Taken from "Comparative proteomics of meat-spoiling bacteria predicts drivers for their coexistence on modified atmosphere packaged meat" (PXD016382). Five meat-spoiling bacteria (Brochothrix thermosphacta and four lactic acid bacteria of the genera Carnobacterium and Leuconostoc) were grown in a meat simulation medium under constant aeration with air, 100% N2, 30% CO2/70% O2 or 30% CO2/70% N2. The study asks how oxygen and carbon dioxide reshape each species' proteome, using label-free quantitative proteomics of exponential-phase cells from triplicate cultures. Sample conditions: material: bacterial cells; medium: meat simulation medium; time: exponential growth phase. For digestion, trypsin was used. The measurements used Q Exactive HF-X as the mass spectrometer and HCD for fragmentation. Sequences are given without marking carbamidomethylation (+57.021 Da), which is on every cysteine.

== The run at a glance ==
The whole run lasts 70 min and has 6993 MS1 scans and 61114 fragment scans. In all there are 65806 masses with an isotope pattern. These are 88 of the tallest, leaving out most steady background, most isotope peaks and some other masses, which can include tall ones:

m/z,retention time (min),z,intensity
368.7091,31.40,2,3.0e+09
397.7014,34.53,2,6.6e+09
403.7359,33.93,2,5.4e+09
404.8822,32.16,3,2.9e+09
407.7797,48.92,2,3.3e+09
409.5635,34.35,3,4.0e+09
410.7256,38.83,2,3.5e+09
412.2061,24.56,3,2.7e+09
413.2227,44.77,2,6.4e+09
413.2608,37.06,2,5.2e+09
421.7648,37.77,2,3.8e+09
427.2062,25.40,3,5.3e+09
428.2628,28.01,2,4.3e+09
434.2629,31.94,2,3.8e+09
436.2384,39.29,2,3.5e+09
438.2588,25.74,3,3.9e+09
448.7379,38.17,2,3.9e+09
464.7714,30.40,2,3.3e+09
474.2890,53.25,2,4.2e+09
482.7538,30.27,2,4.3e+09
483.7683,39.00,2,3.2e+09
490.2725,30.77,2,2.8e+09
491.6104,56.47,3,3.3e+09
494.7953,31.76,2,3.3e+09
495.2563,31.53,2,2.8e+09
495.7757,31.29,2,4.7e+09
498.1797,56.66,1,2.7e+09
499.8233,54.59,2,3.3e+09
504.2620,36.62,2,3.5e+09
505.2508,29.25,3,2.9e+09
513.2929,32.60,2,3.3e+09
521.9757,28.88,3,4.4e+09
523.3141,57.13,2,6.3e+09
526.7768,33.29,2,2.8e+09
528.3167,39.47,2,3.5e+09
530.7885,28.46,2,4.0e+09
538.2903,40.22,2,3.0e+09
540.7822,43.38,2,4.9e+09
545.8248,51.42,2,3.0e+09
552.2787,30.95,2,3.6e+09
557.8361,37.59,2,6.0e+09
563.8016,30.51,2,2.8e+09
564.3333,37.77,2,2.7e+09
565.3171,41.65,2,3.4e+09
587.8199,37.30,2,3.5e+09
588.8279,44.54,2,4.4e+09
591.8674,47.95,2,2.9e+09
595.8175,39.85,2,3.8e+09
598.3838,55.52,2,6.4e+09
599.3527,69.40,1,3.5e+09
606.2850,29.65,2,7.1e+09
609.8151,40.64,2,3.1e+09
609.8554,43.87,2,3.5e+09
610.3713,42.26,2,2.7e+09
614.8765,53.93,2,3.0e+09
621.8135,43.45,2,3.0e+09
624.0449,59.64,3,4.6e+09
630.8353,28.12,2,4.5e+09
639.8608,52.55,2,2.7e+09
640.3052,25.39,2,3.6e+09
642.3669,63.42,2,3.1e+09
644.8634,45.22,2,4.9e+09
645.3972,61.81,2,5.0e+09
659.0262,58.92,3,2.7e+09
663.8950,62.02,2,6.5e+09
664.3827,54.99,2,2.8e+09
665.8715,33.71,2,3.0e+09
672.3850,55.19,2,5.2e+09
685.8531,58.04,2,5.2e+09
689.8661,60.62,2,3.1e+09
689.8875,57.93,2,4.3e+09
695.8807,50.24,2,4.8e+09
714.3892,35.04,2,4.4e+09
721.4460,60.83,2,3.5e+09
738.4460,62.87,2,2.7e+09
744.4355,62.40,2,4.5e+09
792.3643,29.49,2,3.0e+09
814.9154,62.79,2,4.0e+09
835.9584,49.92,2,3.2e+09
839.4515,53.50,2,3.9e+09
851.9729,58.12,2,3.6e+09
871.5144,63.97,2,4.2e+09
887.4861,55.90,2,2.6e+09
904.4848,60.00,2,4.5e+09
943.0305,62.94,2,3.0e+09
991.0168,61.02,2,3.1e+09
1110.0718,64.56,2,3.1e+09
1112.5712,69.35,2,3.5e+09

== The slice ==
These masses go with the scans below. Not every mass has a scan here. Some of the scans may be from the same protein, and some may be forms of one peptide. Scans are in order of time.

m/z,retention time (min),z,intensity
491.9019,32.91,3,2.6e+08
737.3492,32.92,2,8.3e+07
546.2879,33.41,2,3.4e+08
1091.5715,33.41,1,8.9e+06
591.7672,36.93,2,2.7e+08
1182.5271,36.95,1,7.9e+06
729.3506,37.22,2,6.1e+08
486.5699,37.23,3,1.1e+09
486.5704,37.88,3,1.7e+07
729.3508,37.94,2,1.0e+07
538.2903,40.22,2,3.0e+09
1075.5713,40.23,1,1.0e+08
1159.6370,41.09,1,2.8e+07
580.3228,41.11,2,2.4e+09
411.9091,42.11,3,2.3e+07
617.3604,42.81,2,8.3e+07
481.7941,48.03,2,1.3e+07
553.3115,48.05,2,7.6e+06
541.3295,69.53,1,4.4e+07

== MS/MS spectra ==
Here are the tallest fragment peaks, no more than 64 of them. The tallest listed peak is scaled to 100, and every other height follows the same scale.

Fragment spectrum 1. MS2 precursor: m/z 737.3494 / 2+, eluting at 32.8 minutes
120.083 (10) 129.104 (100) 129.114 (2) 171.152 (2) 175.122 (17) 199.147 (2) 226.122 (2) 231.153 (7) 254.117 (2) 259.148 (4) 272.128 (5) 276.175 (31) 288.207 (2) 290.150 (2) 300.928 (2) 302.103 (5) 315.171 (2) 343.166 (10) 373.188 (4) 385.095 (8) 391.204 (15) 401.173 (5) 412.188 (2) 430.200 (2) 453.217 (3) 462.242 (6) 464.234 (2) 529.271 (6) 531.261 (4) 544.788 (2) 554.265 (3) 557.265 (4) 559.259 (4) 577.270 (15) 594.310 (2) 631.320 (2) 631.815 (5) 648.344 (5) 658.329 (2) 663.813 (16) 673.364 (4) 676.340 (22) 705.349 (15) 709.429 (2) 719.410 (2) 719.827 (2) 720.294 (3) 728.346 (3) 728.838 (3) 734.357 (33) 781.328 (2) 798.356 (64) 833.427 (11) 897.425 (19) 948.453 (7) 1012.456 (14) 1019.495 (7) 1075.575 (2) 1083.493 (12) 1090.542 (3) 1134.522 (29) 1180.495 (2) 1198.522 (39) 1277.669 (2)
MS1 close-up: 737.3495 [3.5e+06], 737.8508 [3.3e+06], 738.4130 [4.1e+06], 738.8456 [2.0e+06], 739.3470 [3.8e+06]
Candidates, best first: {"FKDADVPM(ox)TYDR": "99%"}
Explained peaks:
mz,ion
120.083,imm. F
129.114,imm. R
175.122,y1
259.148,b2-NH3
276.175,b2
290.150,y2
302.103,int. DAD
315.171,int. KDA
391.204,b3
401.173,int. DADV
430.200,int. KDAD
453.217,y3
462.242,b4
554.265,y4
559.259,b5-H2O
577.270,b5
631.815,y11-CH4SO 2+
648.344,a6
658.329,b6-H2O
663.813,y11 2+
676.340,b6
705.349,prec-CH4SO 2+
728.346,prec-H2O 2+
728.838,prec-NH3 2+
734.357,y6-CH4SO
781.328,y6-NH3
798.356,y6
833.427,y7-CH4SO
897.425,y7
948.453,y8-CH4SO
1012.456,y8
1019.495,y9-CH4SO
1083.493,y9
1134.522,y10-CH4SO
1198.522,y10

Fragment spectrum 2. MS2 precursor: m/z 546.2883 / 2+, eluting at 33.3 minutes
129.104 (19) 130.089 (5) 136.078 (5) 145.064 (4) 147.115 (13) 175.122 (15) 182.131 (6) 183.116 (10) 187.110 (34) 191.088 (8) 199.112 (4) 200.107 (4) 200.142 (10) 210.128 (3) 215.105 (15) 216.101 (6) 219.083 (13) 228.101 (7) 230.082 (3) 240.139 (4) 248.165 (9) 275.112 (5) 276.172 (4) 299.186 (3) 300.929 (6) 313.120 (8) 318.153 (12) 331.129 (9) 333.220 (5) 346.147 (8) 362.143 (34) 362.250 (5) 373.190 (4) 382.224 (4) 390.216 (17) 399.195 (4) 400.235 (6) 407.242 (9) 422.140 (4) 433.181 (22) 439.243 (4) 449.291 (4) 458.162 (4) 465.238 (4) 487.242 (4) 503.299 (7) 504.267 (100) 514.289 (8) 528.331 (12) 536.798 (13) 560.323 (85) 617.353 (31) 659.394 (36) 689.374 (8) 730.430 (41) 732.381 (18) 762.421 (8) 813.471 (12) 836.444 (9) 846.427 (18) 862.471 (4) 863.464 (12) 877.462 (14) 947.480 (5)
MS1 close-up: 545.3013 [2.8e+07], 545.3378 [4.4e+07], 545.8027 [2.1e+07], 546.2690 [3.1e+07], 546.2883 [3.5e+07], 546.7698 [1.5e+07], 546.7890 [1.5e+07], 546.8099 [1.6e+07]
Candidates, best first: {"DVM(ox)AVGISQR": "99%"}
Explained peaks:
mz,ion
175.122,y1
187.110,a2
215.105,b2
318.153,int. VM(ox)A
362.143,b3
373.190,y3-NH3
390.216,y3
433.181,b4
439.243,y8 2+
503.299,y4
514.289,prec-CH4SO 2+
560.323,y5
659.394,y6
730.430,y7
813.471,y8-CH4SO
877.462,y8
Probable second peptide in the scan: GSTNDLPMTR/2 at m/z 546.27, with b2 145.064, y2 276.172, y4 504.267, y5 617.353, y6 732.381, y7 846.427, y8 947.480

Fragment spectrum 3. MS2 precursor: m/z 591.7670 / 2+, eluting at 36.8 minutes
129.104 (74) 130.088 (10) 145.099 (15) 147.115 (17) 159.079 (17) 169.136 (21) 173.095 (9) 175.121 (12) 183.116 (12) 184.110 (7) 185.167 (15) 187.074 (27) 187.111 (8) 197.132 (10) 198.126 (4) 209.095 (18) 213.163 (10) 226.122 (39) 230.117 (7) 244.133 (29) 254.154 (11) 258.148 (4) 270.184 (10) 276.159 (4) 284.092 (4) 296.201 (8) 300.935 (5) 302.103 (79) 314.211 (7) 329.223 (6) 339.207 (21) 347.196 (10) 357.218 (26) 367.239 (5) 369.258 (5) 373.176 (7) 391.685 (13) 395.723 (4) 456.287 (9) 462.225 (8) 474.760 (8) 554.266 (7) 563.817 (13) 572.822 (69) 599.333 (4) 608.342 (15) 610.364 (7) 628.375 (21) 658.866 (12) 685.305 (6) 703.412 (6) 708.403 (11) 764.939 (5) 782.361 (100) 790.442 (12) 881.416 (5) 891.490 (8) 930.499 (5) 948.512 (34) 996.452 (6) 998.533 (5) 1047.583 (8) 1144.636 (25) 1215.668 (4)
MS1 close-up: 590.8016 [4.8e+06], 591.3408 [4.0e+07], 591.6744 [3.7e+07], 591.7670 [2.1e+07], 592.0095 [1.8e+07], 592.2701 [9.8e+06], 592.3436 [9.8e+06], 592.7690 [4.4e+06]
Candidates, best first: {"DADVPMTYDR": "99%"}
Explained peaks:
mz,ion
159.079,a2
175.121,y1
187.074,b2
284.092,b3-H2O
302.103,b3
391.685,y6 2+
554.266,y4
685.305,y5
782.361,y6
996.452,y8

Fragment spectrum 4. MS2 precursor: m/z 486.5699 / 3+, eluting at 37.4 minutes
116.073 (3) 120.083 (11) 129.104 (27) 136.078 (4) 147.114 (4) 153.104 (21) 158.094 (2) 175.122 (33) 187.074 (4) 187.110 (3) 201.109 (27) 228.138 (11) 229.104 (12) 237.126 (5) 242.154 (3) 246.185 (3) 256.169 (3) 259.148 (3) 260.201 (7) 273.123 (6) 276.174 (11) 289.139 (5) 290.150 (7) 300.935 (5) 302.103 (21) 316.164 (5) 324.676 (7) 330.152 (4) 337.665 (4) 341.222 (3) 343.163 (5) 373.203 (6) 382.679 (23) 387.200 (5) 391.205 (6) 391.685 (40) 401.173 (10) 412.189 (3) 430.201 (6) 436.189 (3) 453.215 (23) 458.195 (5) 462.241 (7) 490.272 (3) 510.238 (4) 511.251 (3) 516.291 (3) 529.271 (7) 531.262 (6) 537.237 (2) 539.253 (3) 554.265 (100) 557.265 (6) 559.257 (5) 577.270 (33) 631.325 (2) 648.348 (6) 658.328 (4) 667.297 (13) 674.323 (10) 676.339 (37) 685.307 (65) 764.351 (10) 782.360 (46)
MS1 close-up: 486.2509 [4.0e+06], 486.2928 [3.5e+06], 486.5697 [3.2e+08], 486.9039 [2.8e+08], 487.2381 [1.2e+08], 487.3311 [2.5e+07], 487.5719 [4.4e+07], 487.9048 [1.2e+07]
Compared with scan 1, the neutral mass is about 16.00 Da lighter. Recurring here: scan 1's b3, b4, b5, b6, y1, y2, y3 and y4. Shifted by that mass: scan 1's y6 to 782.360.
Candidates, best first: {"FKDADVPMTYDR": "98%"}
Explained peaks:
mz,ion
120.083,imm. F
136.078,imm. Y
158.094,y1-NH3
175.122,y1
187.074,int. DA
201.109,int. PM-CO
229.104,int. PM
259.148,b2-NH3
273.123,y2-NH3
276.174,b2
289.139,b5 2+
290.150,y2
302.103,int. DAD
330.152,int. PMT
382.679,y6-H2O 2+
387.200,b7 2+
391.205,b3
391.685,y6 2+
401.173,int. DADV
430.201,int. KDAD
436.189,y3-NH3
453.215,y3
462.241,b4
537.237,y4-NH3
554.265,y4
559.257,b5-H2O
577.270,b5
648.348,a6
658.328,b6-H2O
667.297,y5-H2O
676.339,b6
685.307,y5
764.351,y6-H2O
782.360,y6

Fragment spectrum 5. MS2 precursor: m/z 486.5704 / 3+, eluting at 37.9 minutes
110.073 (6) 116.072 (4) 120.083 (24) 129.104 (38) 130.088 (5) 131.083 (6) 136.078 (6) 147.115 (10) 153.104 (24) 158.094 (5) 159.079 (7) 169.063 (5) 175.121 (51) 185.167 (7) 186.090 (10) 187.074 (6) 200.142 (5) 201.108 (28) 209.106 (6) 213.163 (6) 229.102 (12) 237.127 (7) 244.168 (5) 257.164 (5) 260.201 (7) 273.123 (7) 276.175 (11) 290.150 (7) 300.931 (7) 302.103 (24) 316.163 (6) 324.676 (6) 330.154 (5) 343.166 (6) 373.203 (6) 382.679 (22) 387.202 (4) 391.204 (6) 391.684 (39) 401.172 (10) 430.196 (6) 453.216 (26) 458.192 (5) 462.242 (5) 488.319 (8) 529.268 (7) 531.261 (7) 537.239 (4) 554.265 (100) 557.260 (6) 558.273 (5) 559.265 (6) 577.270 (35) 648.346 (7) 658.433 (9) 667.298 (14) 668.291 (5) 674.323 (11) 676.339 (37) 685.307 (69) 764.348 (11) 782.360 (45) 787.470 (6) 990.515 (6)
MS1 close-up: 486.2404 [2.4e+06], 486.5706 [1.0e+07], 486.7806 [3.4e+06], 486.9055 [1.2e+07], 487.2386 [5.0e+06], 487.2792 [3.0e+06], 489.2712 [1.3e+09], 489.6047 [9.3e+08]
The same precursor as scan 4 and at about the same time. Recurring here: that scan's b7 2+, y1, y2, y3, y4, y5, y6 and y6 2+.
Candidates, best first: {"FKDADVPMTYDR": "98%"}
Explained peaks:
mz,ion
120.083,imm. F
136.078,imm. Y
158.094,y1-NH3
159.079,int. DA-CO
175.121,y1
187.074,int. DA
201.108,int. PM-CO
229.102,int. PM
273.123,y2-NH3
276.175,b2
290.150,y2
302.103,int. DAD
330.154,int. PMT
382.679,y6-H2O 2+
387.202,b7 2+
391.204,b3
391.684,y6 2+
401.172,int. DADV
430.196,int. KDAD
453.216,y3
462.242,b4
537.239,y4-NH3
554.265,y4
559.265,b5-H2O
577.270,b5
648.346,a6
667.298,y5-H2O
676.339,b6
685.307,y5
764.348,y6-H2O
782.360,y6

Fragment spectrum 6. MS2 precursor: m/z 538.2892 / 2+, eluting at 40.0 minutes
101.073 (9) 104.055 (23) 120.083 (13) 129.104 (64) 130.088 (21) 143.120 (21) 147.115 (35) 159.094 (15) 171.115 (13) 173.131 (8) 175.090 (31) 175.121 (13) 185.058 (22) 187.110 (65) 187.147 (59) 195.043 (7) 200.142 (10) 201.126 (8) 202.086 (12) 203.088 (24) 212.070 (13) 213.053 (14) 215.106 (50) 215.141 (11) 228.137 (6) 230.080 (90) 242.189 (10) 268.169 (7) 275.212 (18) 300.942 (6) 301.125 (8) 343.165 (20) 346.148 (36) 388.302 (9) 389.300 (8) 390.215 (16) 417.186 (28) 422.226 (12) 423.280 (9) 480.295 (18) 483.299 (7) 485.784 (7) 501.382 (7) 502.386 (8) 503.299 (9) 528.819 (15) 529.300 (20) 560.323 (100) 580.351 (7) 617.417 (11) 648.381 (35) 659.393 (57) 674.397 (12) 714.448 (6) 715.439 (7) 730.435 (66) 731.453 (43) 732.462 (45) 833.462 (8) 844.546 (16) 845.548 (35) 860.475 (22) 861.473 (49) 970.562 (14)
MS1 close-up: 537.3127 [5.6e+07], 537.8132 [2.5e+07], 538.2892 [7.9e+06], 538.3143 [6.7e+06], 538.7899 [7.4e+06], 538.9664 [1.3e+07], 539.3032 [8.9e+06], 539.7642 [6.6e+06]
Relative to scan 2, this peptide measures about 16.00 Da lighter. Recurring here: scan 2's b2, y1, y3, y4, y5, y6 and y7. Shifted by that mass: that scan's b3 to 346.148, b4 to 417.186, y8 to 861.473.
Candidates, best first: {"DVMAVGISQR": "99%"}
Explained peaks:
mz,ion
101.073,imm. Q
104.055,imm. M
175.121,y1
187.110,a2
215.106,b2
228.137,int. AVG
346.148,b3
390.215,y3
417.186,b4
503.299,y4
560.323,y5
659.393,y6
730.435,y7
861.473,y8

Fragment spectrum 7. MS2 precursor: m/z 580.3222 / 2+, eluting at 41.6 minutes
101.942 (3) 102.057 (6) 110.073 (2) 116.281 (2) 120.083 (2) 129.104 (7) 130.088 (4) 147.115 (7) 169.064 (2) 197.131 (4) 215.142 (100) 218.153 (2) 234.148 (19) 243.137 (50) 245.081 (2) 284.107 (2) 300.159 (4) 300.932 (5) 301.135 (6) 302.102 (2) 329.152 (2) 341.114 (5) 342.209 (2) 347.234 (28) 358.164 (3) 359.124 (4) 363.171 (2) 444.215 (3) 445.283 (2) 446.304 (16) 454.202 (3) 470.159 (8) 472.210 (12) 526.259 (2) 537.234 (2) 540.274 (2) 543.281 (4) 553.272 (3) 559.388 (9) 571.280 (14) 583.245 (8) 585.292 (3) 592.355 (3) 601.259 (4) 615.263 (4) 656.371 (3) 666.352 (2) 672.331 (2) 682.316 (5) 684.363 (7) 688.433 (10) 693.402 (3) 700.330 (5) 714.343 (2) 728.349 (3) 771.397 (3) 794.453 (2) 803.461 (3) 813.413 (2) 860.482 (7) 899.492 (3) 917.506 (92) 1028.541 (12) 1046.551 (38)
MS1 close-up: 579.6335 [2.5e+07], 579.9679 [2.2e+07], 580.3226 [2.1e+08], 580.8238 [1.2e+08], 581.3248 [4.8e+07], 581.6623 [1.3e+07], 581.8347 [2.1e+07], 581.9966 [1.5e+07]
Candidates, best first: {"IEGGDELVLSK": "99%"}
Explained peaks:
mz,ion
102.057,imm. E
129.104,y1-H2O
130.088,y1-NH3
147.115,y1
215.142,a2
234.148,y2
243.137,b2
245.081,int. DE
300.159,b3
302.102,int. GDE
342.209,int. ELV
347.234,y3
358.164,int. DEL
359.124,int. EGGD
444.215,a5
446.304,y4
454.202,b5-H2O
472.210,b5
559.388,y5
583.245,b6-H2O
601.259,b6
688.433,y6
714.343,b7
803.461,y7
813.413,b8
860.482,y8
899.492,y9-H2O
917.506,y9
1028.541,y10-H2O
1046.551,y10

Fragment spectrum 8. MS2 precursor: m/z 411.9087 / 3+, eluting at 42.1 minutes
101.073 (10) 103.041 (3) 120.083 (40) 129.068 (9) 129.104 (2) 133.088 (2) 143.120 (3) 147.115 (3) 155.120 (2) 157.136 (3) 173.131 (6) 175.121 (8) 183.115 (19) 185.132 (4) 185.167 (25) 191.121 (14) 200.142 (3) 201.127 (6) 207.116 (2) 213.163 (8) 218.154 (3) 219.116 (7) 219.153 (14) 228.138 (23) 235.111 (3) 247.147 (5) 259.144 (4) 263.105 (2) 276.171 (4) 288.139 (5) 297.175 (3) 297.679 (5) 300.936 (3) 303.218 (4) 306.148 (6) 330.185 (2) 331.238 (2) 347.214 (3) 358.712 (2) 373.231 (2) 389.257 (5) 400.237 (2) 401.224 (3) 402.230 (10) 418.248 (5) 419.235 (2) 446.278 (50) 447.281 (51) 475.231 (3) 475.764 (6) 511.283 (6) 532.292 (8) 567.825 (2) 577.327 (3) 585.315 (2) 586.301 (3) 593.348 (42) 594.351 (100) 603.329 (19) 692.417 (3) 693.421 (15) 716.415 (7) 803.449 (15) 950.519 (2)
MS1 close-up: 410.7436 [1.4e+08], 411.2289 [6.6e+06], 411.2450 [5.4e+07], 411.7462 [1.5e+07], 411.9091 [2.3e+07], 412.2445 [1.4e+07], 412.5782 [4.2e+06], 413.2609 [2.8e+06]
Candidates, best first: {"VLAFSIANN(deam)RK": "95%"}
Explained peaks:
mz,ion
120.083,imm. F
129.104,y1-H2O
147.115,y1
185.167,a2
213.163,b2
288.139,int. AFS-H2O
303.218,y2
306.148,int. AFS
358.712,y6 2+
400.237,y3-H2O
401.224,y3-NH3
402.230,y7 2+
418.248,y3
419.235,int. LAFS
475.764,y8 2+
511.283,y9 2+
532.292,y4
567.825,y10 2+
586.301,y5-NH3
603.329,y5
716.415,y6
803.449,y7
950.519,y8

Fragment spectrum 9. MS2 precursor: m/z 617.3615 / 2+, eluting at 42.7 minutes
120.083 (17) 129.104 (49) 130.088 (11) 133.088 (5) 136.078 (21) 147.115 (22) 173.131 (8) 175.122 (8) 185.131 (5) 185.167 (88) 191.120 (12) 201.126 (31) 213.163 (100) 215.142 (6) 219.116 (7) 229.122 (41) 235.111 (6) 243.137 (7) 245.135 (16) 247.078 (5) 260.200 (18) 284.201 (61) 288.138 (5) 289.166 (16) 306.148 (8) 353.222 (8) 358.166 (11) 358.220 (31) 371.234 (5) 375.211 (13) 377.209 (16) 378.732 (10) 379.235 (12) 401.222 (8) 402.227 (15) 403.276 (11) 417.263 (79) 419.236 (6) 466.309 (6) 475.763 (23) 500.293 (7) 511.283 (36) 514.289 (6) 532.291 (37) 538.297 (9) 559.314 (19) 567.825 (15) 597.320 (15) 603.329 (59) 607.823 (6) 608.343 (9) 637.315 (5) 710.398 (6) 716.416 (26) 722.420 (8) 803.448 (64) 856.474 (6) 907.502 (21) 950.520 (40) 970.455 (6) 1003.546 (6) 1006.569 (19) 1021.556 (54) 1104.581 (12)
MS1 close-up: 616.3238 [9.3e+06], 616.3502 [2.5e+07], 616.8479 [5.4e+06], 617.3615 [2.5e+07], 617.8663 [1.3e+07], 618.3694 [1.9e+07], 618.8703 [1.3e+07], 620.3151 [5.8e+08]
Same neutral mass as scan 8, at another charge. A modification may sit on another residue here, which would move the fragments between the two sites. The peaks in common include scan 8's y5, y6, y7, y7 2+, y8, y8 2+, y9 2+ and y10 2+.
Candidates, best first: {"VLAFSIAN(deam)NRK": "98%"}
Explained peaks:
mz,ion
120.083,imm. F
129.104,y1-H2O
130.088,y1-NH3
147.115,y1
173.131,int. SI-CO
185.131,int. LA
185.167,a2
191.120,int. AF-CO
201.126,int. SI
213.163,b2
219.116,int. AF
235.111,int. FS
284.201,b3
288.138,int. AFS-H2O
306.148,int. AFS
402.227,y7 2+
417.263,y3
419.236,int. LAFS
475.763,y8 2+
500.293,b5-H2O
511.283,y9 2+
532.291,y4
559.314,y10-NH3 2+
567.825,y10 2+
603.329,y5
716.416,y6
803.448,y7
950.520,y8
1003.546,y9-H2O
1021.556,y9

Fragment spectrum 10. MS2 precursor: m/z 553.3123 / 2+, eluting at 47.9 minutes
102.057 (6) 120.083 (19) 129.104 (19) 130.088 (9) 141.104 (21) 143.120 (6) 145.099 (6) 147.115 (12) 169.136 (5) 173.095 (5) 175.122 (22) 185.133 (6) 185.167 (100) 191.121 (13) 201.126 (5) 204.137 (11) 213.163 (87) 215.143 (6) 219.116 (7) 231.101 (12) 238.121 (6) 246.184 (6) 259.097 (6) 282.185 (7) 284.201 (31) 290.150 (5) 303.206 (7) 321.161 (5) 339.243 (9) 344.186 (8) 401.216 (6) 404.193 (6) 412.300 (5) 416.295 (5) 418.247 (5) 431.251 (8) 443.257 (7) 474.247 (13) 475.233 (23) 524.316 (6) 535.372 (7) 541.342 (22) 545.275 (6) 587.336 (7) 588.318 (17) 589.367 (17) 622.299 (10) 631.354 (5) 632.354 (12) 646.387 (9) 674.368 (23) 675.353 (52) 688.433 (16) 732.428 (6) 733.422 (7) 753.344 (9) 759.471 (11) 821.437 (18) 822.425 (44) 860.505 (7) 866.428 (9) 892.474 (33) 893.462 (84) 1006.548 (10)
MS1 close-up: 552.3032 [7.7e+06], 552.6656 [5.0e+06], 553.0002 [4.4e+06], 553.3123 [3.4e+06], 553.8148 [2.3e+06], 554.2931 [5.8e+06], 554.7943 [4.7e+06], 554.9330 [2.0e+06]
Relative to scan 8, this peptide measures about 128.09 Da lighter. Shared peaks include scan 8's b2. Moved by the same mass: that scan's y2 to 175.122 (y1 here), y3 to 290.150 (y2 here), y4 to 404.193 (y3 here), y5 to 475.233 (y4 here), y6 to 588.318 (y5 here).
Candidates, best first: {"VLAFSIANN(deam)R": "98%"}
Explained peaks:
mz,ion
120.083,imm. F
175.122,y1
185.133,int. LA
185.167,a2
191.121,int. AF-CO
201.126,int. SI
213.163,b2
219.116,int. AF
284.201,b3
290.150,y2
404.193,y3
475.233,y4
588.318,y5
675.353,y6
822.425,y7
893.462,y8
1006.548,y9

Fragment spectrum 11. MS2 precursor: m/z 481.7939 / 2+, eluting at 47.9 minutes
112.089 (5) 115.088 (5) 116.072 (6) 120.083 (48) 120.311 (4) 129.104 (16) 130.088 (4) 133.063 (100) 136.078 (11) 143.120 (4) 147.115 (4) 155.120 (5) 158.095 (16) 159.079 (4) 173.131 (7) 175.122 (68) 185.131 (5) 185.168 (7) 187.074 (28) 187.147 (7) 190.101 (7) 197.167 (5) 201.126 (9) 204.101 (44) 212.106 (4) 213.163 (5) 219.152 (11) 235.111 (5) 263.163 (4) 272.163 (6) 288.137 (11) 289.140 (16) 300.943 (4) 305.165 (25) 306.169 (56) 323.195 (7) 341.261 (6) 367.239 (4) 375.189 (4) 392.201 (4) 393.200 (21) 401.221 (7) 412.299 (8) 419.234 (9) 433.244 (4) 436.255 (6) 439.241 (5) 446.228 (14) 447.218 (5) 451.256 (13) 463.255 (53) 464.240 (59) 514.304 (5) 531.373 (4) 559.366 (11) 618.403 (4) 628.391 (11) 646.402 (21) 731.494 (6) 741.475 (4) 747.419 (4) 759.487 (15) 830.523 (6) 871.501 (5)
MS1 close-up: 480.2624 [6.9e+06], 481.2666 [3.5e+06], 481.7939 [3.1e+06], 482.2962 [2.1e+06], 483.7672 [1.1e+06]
Candidates, best first: {"KVLAFSIAN": "99%"}
Explained peaks:
mz,ion
120.083,imm. F
133.063,y1
187.074,y2-NH3
204.101,y2
272.163,int. SIA
341.261,b3
412.299,b4
419.234,int. LAFS
531.373,a5
559.366,b5
618.403,a6
628.391,b6-H2O
646.402,b6
731.494,a7
741.475,b7-H2O
759.487,b7
830.523,b8

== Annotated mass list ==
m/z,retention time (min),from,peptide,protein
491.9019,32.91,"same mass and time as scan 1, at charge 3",FKDADVPM(ox)TYDR,arcA
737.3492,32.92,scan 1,FKDADVPM(ox)TYDR,arcA
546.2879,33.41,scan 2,DVM(ox)AVGISQR,arcA
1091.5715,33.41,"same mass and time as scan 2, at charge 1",DVM(ox)AVGISQR,arcA
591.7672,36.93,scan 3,DADVPMTYDR,arcA
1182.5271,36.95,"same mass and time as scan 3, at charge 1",DADVPMTYDR,arcA
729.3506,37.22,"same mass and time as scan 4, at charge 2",FKDADVPMTYDR,arcA
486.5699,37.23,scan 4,FKDADVPMTYDR,arcA
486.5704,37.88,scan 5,FKDADVPMTYDR,arcA
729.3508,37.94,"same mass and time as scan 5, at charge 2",FKDADVPMTYDR,arcA
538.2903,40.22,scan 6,DVMAVGISQR,arcA
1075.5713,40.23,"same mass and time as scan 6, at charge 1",DVMAVGISQR,arcA
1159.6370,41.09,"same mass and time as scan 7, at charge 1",IEGGDELVLSK,arcA
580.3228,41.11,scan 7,IEGGDELVLSK,arcA
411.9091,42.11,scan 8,VLAFSIANN(deam)RK,arcA
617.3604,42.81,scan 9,VLAFSIAN(deam)NRK,arcA
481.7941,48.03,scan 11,KVLAFSIAN,arcA
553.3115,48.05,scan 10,VLAFSIANN(deam)R,arcA
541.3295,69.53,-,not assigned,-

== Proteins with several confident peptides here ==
- Scans 1, 2, 3, 4, 5, 6, 7, 8, 9, 10 and 11: 7 peptides of Arginine deiminase (arcA, A0AAW8RAT9). These scans cover residues 200-211, 217-237 and 259-270 of its 412 residues.